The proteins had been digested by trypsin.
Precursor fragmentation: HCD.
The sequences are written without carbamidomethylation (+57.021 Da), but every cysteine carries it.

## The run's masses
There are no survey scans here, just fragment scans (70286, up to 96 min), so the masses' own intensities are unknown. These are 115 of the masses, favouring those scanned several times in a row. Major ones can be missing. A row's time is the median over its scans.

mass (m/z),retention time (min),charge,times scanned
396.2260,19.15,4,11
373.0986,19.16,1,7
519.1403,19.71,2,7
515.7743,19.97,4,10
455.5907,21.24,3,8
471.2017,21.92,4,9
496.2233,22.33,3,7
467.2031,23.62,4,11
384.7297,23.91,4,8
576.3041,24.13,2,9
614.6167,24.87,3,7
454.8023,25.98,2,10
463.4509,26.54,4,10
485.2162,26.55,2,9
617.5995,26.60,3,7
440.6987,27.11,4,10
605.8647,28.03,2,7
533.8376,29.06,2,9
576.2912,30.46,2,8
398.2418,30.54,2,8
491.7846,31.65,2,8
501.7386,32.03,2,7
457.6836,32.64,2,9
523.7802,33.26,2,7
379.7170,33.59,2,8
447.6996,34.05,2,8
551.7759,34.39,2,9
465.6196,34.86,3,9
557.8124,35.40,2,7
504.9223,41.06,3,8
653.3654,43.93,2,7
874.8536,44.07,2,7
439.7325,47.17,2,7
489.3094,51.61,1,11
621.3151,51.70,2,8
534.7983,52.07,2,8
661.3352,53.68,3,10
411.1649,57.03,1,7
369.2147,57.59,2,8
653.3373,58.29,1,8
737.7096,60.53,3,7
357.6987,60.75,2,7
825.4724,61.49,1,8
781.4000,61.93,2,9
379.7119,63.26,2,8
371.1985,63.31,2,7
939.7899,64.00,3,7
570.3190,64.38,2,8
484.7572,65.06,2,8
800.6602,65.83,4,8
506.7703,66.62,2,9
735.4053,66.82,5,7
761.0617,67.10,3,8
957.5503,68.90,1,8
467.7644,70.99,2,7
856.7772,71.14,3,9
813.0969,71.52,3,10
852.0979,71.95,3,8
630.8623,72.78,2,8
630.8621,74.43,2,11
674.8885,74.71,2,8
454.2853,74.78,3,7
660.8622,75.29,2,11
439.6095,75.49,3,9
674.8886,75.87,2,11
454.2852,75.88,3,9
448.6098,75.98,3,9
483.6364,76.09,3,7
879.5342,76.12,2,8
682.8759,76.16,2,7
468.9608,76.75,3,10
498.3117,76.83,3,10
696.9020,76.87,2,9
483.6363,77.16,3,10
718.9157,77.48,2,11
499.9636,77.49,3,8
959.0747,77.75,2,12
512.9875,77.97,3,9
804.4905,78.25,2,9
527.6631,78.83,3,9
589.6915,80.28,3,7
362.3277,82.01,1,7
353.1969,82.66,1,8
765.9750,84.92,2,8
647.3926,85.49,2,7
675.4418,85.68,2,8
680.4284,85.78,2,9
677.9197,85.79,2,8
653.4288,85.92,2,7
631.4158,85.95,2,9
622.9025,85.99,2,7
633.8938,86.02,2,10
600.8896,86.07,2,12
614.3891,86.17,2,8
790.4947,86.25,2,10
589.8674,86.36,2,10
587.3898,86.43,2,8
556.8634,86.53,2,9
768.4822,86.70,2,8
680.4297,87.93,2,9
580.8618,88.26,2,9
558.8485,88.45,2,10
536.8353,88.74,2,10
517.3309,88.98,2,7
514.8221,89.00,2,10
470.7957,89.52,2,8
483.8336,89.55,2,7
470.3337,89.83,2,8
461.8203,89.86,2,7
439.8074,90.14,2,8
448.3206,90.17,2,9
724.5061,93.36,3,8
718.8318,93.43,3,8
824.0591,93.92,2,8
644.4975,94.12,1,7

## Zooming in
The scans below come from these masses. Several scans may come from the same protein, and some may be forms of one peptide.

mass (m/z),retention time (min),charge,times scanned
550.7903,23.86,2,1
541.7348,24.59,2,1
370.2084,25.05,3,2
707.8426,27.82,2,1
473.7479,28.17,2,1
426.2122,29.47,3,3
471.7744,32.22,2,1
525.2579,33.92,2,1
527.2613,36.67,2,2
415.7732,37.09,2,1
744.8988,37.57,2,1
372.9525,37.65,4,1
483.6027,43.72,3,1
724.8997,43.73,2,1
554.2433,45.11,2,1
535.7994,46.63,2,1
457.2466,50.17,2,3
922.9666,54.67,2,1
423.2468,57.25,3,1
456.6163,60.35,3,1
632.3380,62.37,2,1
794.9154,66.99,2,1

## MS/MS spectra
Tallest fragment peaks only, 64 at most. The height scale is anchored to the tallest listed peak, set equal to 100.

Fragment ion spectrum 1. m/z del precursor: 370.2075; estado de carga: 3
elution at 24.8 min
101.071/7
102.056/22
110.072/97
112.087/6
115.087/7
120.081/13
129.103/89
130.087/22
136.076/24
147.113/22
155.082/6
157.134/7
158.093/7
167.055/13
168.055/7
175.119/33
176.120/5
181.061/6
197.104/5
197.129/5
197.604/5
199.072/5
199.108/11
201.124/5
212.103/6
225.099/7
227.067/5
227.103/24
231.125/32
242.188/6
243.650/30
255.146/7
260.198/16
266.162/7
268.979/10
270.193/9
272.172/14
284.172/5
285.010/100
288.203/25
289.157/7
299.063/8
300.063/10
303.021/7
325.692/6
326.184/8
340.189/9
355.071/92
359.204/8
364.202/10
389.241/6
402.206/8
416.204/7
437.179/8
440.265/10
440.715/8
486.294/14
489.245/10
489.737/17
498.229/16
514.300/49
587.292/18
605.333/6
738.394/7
Candidates:
#1 EDIKHPELK, likely, 80%
#2 other, unlikely, 20%
Annotated peaks: 102.056 is a1+ | 110.072 is immonium H | 129.103 is y1-H2O+ | 130.087 is y1-NH3+ | 147.113 is y1+ | 227.067 is b2-H2O+ | 242.188 is y2-H2O+ | 243.650 is y4++ | 260.198 is y2+ | 340.189 is int. PEL | 364.202 is precursor-H2O+++ | 389.241 is y3+ | 416.204 is b7-H2O++ | 486.294 is y4+

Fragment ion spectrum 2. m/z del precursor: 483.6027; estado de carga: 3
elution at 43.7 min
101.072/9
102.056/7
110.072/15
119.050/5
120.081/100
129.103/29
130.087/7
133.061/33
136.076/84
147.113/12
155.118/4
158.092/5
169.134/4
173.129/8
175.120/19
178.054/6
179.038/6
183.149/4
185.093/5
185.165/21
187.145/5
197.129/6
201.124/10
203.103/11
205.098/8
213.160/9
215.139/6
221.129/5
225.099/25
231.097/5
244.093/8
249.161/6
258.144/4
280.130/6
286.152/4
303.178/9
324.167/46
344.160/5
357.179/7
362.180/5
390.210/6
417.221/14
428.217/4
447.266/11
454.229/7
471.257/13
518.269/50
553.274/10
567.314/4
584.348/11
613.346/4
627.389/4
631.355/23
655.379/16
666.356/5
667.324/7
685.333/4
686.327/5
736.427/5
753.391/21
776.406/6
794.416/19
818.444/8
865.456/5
Candidates:
#1 KVDQLAYLTNQR, confident, 99%
Annotated peaks: 101.072 is immonium Q | 136.076 is immonium Y | 158.092 is y1-NH3+ | 175.120 is y1+ | 286.152 is y2-NH3+ | 303.178 is y2+ | 344.160 is int. TNQ | 357.179 is int. DQL | 417.221 is y3+ | 428.217 is int. DQLA | 454.229 is b4-NH3+ | 471.257 is b4+ | 518.269 is y4+ | 567.314 is b5-NH3+ | 613.346 is y5-H2O+ | 631.355 is y5+ | 655.379 is b6+ | 776.406 is y6-H2O+ | 794.416 is y6+ | 818.444 is b7+ | 865.456 is y7+

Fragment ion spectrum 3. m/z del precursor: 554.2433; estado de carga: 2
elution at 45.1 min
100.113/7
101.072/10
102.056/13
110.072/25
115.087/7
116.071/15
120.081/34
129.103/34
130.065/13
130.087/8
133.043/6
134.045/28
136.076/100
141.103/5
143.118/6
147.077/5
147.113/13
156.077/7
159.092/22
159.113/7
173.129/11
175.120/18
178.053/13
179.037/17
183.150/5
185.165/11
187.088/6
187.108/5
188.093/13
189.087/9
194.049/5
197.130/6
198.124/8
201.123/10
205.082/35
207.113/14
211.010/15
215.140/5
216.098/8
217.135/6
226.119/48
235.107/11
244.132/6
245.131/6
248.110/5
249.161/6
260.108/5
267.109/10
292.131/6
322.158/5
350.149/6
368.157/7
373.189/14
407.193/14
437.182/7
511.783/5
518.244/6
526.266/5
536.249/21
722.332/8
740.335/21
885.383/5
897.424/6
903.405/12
Candidates:
#1 EHTSVWYAD, confident, 98%
Annotated peaks: 102.056 is a1+ | 110.072 is immonium H | 134.045 is y1+ | 136.076 is immonium Y | 159.092 is immonium W | 205.082 is y2+ | 267.109 is b2+ | 350.149 is b3-H2O+ | 368.157 is b3+ | 373.189 is int. SVW | 437.182 is b4-H2O+ | 536.249 is b5-H2O+ | 722.332 is b6-H2O+ | 740.335 is b6+ | 885.383 is b7-H2O+ | 903.405 is b7+

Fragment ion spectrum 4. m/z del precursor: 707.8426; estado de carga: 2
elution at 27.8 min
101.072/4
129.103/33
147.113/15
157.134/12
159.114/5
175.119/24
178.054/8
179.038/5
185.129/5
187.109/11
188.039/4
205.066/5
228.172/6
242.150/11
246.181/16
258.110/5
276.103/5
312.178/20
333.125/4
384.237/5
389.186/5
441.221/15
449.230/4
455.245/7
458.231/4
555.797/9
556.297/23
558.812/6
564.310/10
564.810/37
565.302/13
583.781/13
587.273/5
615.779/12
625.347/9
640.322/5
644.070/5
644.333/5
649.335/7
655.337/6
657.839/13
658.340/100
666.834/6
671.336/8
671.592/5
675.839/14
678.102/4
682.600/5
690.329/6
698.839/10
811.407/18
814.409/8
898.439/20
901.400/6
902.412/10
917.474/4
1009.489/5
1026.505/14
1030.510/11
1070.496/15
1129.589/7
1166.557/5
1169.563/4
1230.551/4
Candidates:
#1 ALGM(ox)QSGEAIEHR, confident, 99%
Annotated peaks: 101.072 is immonium Q | 157.134 is a2+ | 175.119 is y1+ | 185.129 is b2+ | 242.150 is b3+ | 258.110 is int. GEA | 312.178 is y2+ | 333.125 is int. GM(ox)Q | 389.186 is b4+ | 441.221 is y3+ | 583.781 is y11-CH4SO++ | 587.273 is y10++ | 615.779 is y11++ | 625.347 is y5+ | 675.839 is precursor-CH4SO++ | 698.839 is precursor-H2O++ | 811.407 is y7+ | 898.439 is y8+ | 1026.505 is y9+ | 1166.557 is y11-CH4SO+ | 1230.551 is y11+

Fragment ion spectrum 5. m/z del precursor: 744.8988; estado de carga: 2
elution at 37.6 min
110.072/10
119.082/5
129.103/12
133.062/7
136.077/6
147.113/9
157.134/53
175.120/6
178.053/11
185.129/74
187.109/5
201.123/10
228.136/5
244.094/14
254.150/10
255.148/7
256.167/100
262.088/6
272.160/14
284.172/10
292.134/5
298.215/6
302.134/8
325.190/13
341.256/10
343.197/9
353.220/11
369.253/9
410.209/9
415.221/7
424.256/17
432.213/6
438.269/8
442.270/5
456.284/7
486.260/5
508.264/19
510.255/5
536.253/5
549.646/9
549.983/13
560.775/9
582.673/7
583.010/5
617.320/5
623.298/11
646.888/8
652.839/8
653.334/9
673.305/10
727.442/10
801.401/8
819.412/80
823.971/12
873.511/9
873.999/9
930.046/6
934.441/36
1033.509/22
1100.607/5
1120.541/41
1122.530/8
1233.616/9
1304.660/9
Candidates:
#1 AIALSVDPVDSHHK, confident, 99%
Annotated peaks: 110.072 is immonium H | 129.103 is y1-H2O+ | 147.113 is y1+ | 157.134 is a2+ | 185.129 is b2+ | 187.109 is int. SV | 201.123 is int. LS | 254.150 is int. ALS-H2O | 256.167 is b3+ | 272.160 is int. ALS | 284.172 is y2+ | 298.215 is int. IAL | 302.134 is int. SVD | 341.256 is a4+ | 369.253 is b4+ | 410.209 is y7++ | 415.221 is int. LSVD | 438.269 is b5-H2O+ | 456.284 is b5+ | 508.264 is y4+ | 560.775 is y10++ | 617.320 is y11++ | 623.298 is y5+ | 652.839 is y12++ | 673.305 is int. PVDSHH | 801.401 is y7-H2O+ | 819.412 is y7+ | 934.441 is y8+ | 1033.509 is y9+ | 1120.541 is y10+ | 1233.616 is y11+ | 1304.660 is y12+

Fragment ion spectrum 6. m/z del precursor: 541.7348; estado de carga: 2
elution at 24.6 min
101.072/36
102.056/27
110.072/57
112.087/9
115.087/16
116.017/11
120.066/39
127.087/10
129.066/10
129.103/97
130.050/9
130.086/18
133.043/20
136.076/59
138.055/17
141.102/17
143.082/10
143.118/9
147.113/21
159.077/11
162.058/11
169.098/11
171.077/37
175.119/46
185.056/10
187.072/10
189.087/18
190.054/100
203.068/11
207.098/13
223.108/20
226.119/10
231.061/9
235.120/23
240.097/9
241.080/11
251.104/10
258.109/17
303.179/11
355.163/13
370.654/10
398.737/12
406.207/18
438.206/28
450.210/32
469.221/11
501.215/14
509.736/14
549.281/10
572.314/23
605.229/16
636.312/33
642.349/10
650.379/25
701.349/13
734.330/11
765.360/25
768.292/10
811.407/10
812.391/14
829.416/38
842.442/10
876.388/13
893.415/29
Candidates:
#1 (ac)-M(ox)QESVM(ox)QR, confident, 99%
Annotated peaks: 101.072 is immonium Q | 102.056 is immonium E | 112.087 is immonium R-NH3 | 162.058 is a1+ | 175.119 is y1+ | 190.054 is b1+ | 303.179 is y2+ | 438.206 is y7-H2O++ | 450.210 is y3+ | 509.736 is precursor-CH4SO++ | 549.281 is y4+ | 572.314 is y5-CH4SO+ | 636.312 is y5+ | 765.360 is y6+ | 829.416 is y7-CH4SO+ | 876.388 is y7-NH3+ | 893.415 is y7+

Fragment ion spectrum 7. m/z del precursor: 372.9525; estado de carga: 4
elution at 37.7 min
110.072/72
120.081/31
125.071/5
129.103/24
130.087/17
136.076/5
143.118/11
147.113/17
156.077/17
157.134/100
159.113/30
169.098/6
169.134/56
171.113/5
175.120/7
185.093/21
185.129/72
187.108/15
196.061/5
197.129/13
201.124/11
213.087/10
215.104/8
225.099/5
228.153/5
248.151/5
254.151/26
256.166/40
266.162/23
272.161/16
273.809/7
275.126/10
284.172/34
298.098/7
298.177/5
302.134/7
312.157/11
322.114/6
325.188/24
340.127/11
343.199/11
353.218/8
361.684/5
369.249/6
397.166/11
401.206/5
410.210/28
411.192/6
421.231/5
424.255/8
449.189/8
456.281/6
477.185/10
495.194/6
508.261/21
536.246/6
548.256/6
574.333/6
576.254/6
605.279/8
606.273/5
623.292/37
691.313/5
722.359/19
Same neutral mass as scan 5, in a different charge state and at about the same time. Shared peaks include scan 5's b3+, b4+, b5+, y1+, y2+, y4+, y5+ and y7++.
Candidates:
#1 AIALSVDPVDSHHK, confident, 99%
Annotated peaks: 110.072 is immonium H | 129.103 is y1-H2O+ | 130.087 is y1-NH3+ | 147.113 is y1+ | 157.134 is a2+ | 159.113 is int. SV-CO | 169.098 is int. SV-H2O | 169.134 is int. PV-CO | 185.093 is int. DP-CO | 185.129 is b2+ | 187.108 is int. SV | 197.129 is int. PV | 201.124 is int. LS | 213.087 is int. DP | 215.104 is int. VD | 225.099 is int. SH | 254.151 is int. ALS-H2O | 256.166 is b3+ | 266.162 is y2-H2O+ | 272.161 is int. ALS | 273.809 is y7+++ | 275.126 is int. HH | 284.172 is y2+ | 302.134 is int. SVD | 312.157 is int. VDP | 322.114 is int. DSH-H2O | 340.127 is int. DSH | 361.684 is y6++ | 369.249 is b4+ | 401.206 is y7-H2O++ | 410.210 is y7++ | 421.231 is y3+ | 456.281 is b5+ | 477.185 is int. DSHH | 508.261 is y4+ | 536.246 is int. PVDSH | 605.279 is y5-H2O+ | 623.292 is y5+ | 722.359 is y6+

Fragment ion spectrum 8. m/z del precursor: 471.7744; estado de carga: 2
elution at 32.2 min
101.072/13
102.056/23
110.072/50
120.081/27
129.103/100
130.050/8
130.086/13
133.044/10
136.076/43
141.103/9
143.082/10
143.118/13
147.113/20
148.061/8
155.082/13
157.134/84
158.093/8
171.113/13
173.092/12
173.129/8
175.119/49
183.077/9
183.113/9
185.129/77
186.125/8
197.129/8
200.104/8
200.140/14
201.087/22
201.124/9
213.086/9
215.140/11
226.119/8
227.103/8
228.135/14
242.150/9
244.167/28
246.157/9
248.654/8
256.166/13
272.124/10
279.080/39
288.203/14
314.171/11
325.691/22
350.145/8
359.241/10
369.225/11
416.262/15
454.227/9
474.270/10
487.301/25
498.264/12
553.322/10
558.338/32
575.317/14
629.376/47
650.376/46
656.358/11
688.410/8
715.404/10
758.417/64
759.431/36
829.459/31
Candidates:
#1 LAEAAAQLR, confident, 99%
Annotated peaks: 101.072 is immonium Q | 102.056 is immonium E | 157.134 is a2+ | 158.093 is y1-NH3+ | 175.119 is y1+ | 185.129 is b2+ | 272.124 is int. AEA | 288.203 is y2+ | 314.171 is b3+ | 416.262 is y3+ | 487.301 is y4+ | 558.338 is y5+ | 629.376 is y6+ | 758.417 is y7+ | 829.459 is y8+

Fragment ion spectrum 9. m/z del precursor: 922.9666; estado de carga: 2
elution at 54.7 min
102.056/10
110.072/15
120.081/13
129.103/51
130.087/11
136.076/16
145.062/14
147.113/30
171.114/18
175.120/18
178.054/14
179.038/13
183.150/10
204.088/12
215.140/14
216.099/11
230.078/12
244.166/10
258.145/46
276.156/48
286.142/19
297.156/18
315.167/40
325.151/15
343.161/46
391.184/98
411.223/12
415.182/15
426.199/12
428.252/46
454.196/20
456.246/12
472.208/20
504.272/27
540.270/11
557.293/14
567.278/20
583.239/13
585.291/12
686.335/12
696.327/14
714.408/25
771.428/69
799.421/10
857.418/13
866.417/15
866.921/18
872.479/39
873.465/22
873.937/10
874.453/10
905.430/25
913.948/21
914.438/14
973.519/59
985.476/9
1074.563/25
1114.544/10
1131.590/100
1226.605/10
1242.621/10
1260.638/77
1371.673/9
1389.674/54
Candidates:
#1 IGN(deam)GLEEGTTTGPLIDEK, confident, 99%
Annotated peaks: 102.056 is immonium E | 129.103 is y1-H2O+ | 130.087 is y1-NH3+ | 147.113 is y1+ | 171.114 is b2+ | 230.078 is int. GN(deam)G | 258.145 is a3+ | 276.156 is y2+ | 286.142 is b3+ | 315.167 is a4+ | 325.151 is b4-H2O+ | 343.161 is b4+ | 391.184 is y3+ | 415.182 is int. N(deam)GLE | 428.252 is a5+ | 456.246 is b5+ | 504.272 is y4+ | 557.293 is y11-H2O++ | 567.278 is b6-H2O+ | 585.291 is b6+ | 686.335 is y13-H2O++ | 696.327 is b7-H2O+ | 714.408 is y6+ | 771.428 is y7+ | 857.418 is y17-H2O++ | 866.417 is y17++ | 866.921 is y17++ isotope | 872.479 is y8+ | 913.948 is precursor-H2O++ | 914.438 is precursor-NH3++ | 973.519 is y9+ | 1074.563 is y10+ | 1131.590 is y11+ | 1242.621 is y12-H2O+ | 1260.638 is y12+ | 1371.673 is y13-H2O+ | 1389.674 is y13+

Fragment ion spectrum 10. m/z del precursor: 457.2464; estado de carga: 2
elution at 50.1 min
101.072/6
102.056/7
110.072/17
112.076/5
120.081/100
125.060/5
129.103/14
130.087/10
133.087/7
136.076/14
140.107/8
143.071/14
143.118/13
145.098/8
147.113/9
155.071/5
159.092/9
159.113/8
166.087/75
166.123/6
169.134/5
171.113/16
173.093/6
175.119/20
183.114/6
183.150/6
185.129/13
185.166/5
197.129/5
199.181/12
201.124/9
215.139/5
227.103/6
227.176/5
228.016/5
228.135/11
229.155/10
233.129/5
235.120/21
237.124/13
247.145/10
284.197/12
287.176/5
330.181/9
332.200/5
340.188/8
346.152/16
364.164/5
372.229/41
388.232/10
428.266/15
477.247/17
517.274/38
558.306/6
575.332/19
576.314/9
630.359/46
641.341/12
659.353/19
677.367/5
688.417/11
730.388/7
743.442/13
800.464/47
Candidates:
#1 HPEIVTAF, confident, 99%
Annotated peaks: 102.056 is immonium E | 110.072 is immonium H | 120.081 is immonium F | 166.087 is y1+ | 235.120 is b2+ | 237.124 is y2+ | 330.181 is b6-H2O++ | 340.188 is int. PEI | 346.152 is b3-H2O+ | 364.164 is b3+ | 477.247 is b4+ | 558.306 is b5-H2O+ | 576.314 is b5+ | 659.353 is b6-H2O+ | 677.367 is b6+ | 730.388 is b7-H2O+

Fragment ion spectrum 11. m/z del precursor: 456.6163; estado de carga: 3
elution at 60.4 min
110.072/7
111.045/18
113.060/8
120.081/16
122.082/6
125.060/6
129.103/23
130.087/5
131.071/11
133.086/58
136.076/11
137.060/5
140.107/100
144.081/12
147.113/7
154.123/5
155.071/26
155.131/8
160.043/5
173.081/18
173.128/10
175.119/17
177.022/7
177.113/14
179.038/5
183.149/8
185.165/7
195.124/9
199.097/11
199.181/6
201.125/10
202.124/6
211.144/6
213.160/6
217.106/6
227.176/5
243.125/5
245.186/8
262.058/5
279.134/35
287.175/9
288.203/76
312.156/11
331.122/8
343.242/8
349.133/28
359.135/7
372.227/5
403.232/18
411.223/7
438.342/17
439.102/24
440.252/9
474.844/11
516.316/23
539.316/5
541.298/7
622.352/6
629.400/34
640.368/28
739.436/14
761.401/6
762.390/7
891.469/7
Candidates:
#1 SLKPDVVLLDIR, confident, 99%
Annotated peaks: 173.128 is a2+ | 175.119 is y1+ | 201.125 is b2+ | 288.203 is y2+ | 312.156 is int. PDV | 403.232 is y3+ | 411.223 is int. PDVV | 440.252 is int. KPDV | 516.316 is y4+ | 541.298 is b5+ | 622.352 is b6-H2O+ | 629.400 is y5+ | 640.368 is b6+ | 739.436 is b7+

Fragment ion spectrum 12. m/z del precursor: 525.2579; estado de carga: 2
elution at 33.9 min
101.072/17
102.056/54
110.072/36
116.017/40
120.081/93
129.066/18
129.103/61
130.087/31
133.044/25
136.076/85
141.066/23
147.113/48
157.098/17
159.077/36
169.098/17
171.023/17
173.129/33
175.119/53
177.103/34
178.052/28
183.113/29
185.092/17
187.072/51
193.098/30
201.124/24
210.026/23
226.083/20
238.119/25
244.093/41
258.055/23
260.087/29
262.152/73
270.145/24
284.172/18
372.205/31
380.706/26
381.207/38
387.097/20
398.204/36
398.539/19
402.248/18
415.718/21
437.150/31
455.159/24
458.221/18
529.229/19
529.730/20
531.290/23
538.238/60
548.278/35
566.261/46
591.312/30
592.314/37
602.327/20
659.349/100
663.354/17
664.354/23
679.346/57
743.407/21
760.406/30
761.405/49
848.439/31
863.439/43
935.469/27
Candidates:
#1 GEGFGAEVQR, confident, 99%
Annotated peaks: 101.072 is immonium Q | 102.056 is immonium E | 120.081 is immonium F | 159.077 is a2+ | 175.119 is y1+ | 187.072 is b2+ | 226.083 is b3-H2O+ | 244.093 is b3+ | 402.248 is y3+ | 531.290 is y4+ | 602.327 is y5+ | 659.349 is y6+ | 863.439 is y8+

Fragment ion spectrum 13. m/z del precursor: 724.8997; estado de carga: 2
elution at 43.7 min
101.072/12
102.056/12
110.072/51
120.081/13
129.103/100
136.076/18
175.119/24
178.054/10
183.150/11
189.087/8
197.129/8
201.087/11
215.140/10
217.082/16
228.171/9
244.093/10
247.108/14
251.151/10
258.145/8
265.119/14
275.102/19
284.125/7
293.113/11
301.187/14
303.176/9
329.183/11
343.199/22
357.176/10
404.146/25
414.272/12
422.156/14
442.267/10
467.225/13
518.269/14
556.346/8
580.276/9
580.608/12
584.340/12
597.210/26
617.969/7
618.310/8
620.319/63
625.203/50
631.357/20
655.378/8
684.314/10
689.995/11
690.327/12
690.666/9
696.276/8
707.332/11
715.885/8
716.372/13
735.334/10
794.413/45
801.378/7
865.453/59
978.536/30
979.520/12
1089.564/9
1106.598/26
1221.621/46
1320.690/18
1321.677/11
Same neutral mass as scan 2, at another charge and at about the same time. Recurring here: scan 2's b6+, y1+, y2+, y4+, y5+, y6+ and y7+.
Candidates:
#1 KVDQLAYLTNQR, confident, 99%
Annotated peaks: 101.072 is immonium Q | 136.076 is immonium Y | 175.119 is y1+ | 228.171 is b2+ | 303.176 is y2+ | 329.183 is int. LTN | 343.199 is b3+ | 357.176 is int. DQL | 518.269 is y4+ | 556.346 is a5+ | 584.340 is b5+ | 631.357 is y5+ | 655.378 is b6+ | 715.885 is precursor-H2O++ | 794.413 is y6+ | 865.453 is y7+ | 978.536 is y8+ | 1089.564 is y9-NH3+ | 1106.598 is y9+ | 1221.621 is y10+ | 1320.690 is y11+

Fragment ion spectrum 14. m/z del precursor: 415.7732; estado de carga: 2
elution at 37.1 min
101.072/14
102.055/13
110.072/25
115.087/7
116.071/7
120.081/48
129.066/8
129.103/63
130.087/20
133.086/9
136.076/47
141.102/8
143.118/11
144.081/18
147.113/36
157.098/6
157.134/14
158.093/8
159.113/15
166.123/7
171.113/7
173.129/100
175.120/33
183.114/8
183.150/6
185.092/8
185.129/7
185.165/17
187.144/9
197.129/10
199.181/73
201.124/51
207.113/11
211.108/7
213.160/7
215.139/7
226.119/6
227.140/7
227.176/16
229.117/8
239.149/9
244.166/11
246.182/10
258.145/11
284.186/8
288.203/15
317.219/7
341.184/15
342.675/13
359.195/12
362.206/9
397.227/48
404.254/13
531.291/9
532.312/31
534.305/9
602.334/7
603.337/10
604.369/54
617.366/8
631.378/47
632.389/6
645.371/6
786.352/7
Candidates:
#1 LITVSAVK, confident, 98%
Annotated peaks: 129.103 is y1-H2O+ | 130.087 is y1-NH3+ | 147.113 is y1+ | 199.181 is a2+ | 227.176 is b2+ | 246.182 is y2+ | 317.219 is y3+ | 404.254 is y4+ | 604.369 is y6+

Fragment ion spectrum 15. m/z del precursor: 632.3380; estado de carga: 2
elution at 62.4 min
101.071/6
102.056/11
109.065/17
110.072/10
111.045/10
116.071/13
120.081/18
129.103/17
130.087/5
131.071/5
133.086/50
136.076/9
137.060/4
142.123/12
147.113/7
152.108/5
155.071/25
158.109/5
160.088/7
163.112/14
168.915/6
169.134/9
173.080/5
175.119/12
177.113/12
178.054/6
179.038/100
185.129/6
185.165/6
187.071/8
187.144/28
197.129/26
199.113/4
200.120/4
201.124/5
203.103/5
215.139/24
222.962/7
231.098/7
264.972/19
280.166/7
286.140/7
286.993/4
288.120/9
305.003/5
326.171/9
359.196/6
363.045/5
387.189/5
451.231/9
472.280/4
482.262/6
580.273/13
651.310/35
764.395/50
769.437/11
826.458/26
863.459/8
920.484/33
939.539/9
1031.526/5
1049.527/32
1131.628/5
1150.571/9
Candidates:
#1 LTEGVLAEFER, confident, 99%
Annotated peaks: 102.056 is immonium E | 120.081 is immonium F | 175.119 is y1+ | 187.144 is a2+ | 197.129 is b2-H2O+ | 215.139 is b2+ | 286.140 is int. EGV | 288.120 is int. TEG | 326.171 is b3-H2O+ | 387.189 is int. TEGV | 451.231 is y3+ | 482.262 is b5-H2O+ | 580.273 is y4+ | 651.310 is y5+ | 764.395 is y6+ | 863.459 is y7+ | 920.484 is y8+ | 1031.526 is y9-H2O+ | 1049.527 is y9+ | 1150.571 is y10+

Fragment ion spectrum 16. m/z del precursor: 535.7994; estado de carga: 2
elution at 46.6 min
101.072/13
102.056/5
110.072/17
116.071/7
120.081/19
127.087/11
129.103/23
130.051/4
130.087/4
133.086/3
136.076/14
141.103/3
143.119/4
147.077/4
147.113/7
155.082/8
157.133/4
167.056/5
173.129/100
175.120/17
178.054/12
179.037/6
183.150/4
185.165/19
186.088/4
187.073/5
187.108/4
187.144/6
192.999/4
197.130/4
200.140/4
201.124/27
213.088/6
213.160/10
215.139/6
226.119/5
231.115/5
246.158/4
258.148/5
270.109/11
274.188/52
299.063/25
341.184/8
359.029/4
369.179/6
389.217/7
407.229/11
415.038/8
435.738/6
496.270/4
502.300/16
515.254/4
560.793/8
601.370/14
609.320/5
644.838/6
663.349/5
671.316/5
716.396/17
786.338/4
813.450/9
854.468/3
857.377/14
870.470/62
Candidates:
#1 TVGPDVIDVR, confident, 99%
Annotated peaks: 127.087 is int. GP-CO | 155.082 is int. GP | 173.129 is a2+ | 175.120 is y1+ | 185.165 is int. VI-CO | 201.124 is b2+ | 213.088 is int. PD | 213.160 is int. VI | 258.148 is b3+ | 270.109 is int. GPD | 274.188 is y2+ | 369.179 is int. VGPD | 389.217 is y3+ | 407.229 is y7++ | 435.738 is y8++ | 502.300 is y4+ | 601.370 is y5+ | 716.396 is y6+ | 813.450 is y7+ | 870.470 is y8+

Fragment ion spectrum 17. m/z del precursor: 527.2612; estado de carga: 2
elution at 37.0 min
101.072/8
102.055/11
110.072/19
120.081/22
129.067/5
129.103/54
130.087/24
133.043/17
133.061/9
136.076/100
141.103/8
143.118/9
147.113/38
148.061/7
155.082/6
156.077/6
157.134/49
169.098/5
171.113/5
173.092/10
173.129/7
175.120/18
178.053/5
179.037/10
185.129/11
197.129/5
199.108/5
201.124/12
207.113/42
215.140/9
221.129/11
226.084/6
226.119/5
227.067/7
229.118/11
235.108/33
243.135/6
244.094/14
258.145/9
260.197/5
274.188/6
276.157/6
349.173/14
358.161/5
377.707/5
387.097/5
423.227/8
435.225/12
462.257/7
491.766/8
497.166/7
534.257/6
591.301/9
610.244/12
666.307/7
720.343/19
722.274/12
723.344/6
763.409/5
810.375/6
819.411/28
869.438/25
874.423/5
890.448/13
Candidates:
#1 YAVEEISDK, confident, 99%
Annotated peaks: 102.055 is immonium E | 129.103 is y1-H2O+ | 130.087 is y1-NH3+ | 136.076 is immonium Y | 147.113 is y1+ | 207.113 is a2+ | 235.108 is b2+ | 349.173 is y3+ | 358.161 is int. VEE | 462.257 is y4+ | 591.301 is y5+ | 720.343 is y6+ | 819.411 is y7+ | 890.448 is y8+

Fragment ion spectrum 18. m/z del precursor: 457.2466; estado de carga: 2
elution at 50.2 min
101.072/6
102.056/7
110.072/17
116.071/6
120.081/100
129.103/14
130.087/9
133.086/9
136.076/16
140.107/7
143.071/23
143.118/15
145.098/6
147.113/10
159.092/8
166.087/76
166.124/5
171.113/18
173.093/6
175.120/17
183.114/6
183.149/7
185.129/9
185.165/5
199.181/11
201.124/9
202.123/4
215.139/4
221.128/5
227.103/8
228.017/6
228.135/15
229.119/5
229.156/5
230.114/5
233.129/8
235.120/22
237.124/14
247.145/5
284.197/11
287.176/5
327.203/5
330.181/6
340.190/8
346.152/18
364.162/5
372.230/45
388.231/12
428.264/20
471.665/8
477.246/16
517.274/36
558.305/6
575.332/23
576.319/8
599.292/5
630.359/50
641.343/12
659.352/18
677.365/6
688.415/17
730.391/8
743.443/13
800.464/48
Same precursor as scan 10 and at about the same time. Recurring here: that scan's b2+, b3+, b4+, b5+, b6+, y1+ and y2+.
Candidates:
#1 HPEIVTAF, confident, 99%
Annotated peaks: 102.056 is immonium E | 110.072 is immonium H | 120.081 is immonium F | 166.087 is y1+ | 235.120 is b2+ | 237.124 is y2+ | 330.181 is b6-H2O++ | 340.190 is int. PEI | 346.152 is b3-H2O+ | 364.162 is b3+ | 477.246 is b4+ | 558.305 is b5-H2O+ | 576.319 is b5+ | 659.352 is b6-H2O+ | 677.365 is b6+ | 730.391 is b7-H2O+

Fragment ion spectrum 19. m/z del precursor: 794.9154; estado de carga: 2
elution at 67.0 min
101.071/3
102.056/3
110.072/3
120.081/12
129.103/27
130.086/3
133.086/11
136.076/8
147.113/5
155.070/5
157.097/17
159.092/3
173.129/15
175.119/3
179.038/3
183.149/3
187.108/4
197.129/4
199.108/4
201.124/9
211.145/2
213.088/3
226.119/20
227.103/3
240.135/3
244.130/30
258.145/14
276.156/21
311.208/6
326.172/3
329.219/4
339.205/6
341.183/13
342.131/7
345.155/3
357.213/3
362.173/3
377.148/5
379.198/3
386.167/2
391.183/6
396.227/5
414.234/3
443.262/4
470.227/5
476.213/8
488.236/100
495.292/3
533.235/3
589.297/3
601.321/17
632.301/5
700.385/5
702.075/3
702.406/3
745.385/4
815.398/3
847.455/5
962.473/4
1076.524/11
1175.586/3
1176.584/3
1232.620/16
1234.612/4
Candidates:
#1 GVSIGVNDFVIPDEK, confident, 99%
Annotated peaks: 102.056 is immonium E | 120.081 is immonium F | 129.103 is a2+ | 130.086 is y1-NH3+ | 147.113 is y1+ | 157.097 is b2+ | 173.129 is int. SI-CO | 183.149 is int. IP-CO | 187.108 is int. VS | 201.124 is int. SI | 211.145 is int. IP | 213.088 is int. PD | 226.119 is b3-H2O+ | 244.130 is b3+ | 258.145 is y2-H2O+ | 276.156 is y2+ | 326.172 is int. IPD | 329.219 is a4+ | 339.205 is b4-H2O+ | 342.131 is int. PDE | 357.213 is b4+ | 362.173 is int. DFV | 377.148 is int. NDF | 386.167 is int. GVND | 391.183 is y3+ | 396.227 is b5-H2O+ | 414.234 is b5+ | 470.227 is y4-H2O+ | 476.213 is int. VNDF | 488.236 is y4+ | 495.292 is b6-H2O+ | 601.321 is y5+ | 700.385 is y6+ | 847.455 is y7+ | 962.473 is y8+ | 1076.524 is y9+ | 1175.586 is y10+ | 1176.584 is y10+ isotope | 1232.620 is y11+

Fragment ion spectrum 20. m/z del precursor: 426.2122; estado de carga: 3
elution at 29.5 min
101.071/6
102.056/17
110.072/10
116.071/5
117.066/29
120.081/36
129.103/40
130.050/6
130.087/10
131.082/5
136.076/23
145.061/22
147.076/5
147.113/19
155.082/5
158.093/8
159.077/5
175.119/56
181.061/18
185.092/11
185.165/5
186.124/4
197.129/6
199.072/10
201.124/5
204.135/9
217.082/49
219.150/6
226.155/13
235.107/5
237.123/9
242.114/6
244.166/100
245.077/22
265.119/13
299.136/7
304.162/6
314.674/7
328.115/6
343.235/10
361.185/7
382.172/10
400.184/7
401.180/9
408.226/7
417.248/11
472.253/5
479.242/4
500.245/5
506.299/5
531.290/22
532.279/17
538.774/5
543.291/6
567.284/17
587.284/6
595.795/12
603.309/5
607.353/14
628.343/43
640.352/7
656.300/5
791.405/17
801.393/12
Candidates:
#1 DREVSSADLER, probable, 90%
Annotated peaks: 102.056 is immonium E | 158.093 is y1-NH3+ | 175.119 is y1+ | 242.114 is b4-NH3++ | 304.162 is y2+ | 401.180 is b3+ | 417.248 is y3+ | 472.253 is a4+ | 500.245 is b4+ | 532.279 is y4+ | 587.284 is b5+ | 603.309 is y5+ | 656.300 is b6-H2O+

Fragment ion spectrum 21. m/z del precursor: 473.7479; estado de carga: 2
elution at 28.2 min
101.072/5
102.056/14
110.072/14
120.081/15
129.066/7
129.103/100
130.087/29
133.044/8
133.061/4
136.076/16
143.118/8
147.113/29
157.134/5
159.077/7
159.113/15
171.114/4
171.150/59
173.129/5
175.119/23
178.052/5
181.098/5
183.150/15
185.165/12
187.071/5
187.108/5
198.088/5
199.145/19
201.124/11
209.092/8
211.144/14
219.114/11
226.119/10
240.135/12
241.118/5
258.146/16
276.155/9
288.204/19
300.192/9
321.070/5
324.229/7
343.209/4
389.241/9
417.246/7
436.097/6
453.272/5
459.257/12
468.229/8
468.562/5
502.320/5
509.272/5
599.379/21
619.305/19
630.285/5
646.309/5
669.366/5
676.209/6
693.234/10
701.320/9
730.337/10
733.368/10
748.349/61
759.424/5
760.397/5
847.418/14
Candidates:
#1 VVESDELR, confident, 99%
Annotated peaks: 102.056 is immonium E | 171.150 is a2+ | 175.119 is y1+ | 199.145 is b2+ | 288.204 is y2+ | 300.192 is a3+ | 417.246 is y3+ | 619.305 is y5+ | 730.337 is y6-H2O+ | 748.349 is y6+ | 847.418 is y7+

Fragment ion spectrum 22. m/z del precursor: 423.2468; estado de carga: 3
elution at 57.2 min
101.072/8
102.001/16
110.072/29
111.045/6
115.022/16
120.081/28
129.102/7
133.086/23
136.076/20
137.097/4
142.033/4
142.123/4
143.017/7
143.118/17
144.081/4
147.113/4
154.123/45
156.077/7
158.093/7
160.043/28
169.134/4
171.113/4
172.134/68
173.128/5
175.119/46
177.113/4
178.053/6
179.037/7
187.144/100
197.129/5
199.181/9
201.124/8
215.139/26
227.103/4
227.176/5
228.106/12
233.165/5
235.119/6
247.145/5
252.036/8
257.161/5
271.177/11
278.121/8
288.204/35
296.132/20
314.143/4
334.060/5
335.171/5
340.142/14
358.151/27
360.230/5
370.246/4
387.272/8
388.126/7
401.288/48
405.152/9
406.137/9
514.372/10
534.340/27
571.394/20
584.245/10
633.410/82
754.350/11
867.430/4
Candidates:
#1 GYHPELGLILR, confident, 99%
Annotated peaks: 110.072 is immonium H | 136.076 is immonium Y | 158.093 is y1-NH3+ | 175.119 is y1+ | 228.106 is b4++ | 271.177 is y2-NH3+ | 288.204 is y2+ | 340.142 is b3-H2O+ | 358.151 is b3+ | 401.288 is y3+ | 514.372 is y4+ | 571.394 is y5+ | 584.245 is b5+ | 754.350 is b7+ | 867.430 is b8+

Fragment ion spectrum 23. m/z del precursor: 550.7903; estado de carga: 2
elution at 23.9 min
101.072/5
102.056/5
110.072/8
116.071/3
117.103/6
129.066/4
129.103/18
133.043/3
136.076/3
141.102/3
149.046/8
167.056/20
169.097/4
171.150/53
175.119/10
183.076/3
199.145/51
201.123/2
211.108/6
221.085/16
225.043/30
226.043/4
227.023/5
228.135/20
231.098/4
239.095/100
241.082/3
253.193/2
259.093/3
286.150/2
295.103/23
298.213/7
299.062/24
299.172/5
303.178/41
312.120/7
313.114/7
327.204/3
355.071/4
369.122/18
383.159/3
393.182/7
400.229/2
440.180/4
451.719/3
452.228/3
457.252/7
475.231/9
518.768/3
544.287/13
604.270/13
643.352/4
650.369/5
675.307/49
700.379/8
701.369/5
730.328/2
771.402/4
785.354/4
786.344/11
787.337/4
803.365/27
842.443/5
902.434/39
Candidates:
#1 VVVQAEGDQR, confident, 99%
Annotated peaks: 101.072 is immonium Q | 102.056 is immonium E | 171.150 is a2+ | 175.119 is y1+ | 199.145 is b2+ | 228.135 is int. VQ | 286.150 is y2-NH3+ | 298.213 is b3+ | 299.172 is int. VQA | 303.178 is y2+ | 327.204 is int. VVQ | 393.182 is y7-H2O++ | 451.719 is y8++ | 475.231 is y4+ | 604.270 is y5+ | 675.307 is y6+ | 785.354 is y7-H2O+ | 786.344 is y7-NH3+ | 803.365 is y7+ | 902.434 is y8+

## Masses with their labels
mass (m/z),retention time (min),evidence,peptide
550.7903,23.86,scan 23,VVVQAEGDQR
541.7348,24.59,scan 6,(ac)-M(ox)QESVM(ox)QR
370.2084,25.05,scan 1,EDIKHPELK (uncertain)
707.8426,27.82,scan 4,ALGM(ox)QSGEAIEHR
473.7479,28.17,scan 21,VVESDELR
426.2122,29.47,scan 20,DREVSSADLER
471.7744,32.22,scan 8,LAEAAAQLR
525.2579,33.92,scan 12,GEGFGAEVQR
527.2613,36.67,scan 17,YAVEEISDK
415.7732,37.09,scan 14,LITVSAVK
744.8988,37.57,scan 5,AIALSVDPVDSHHK
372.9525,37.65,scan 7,AIALSVDPVDSHHK
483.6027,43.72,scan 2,KVDQLAYLTNQR
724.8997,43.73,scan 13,KVDQLAYLTNQR
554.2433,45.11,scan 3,EHTSVWYAD
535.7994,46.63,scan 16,TVGPDVIDVR
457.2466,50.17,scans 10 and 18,HPEIVTAF
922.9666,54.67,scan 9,IGN(deam)GLEEGTTTGPLIDEK
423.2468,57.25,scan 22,GYHPELGLILR
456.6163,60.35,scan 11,SLKPDVVLLDIR
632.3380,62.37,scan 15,LTEGVLAEFER
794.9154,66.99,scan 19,GVSIGVNDFVIPDEK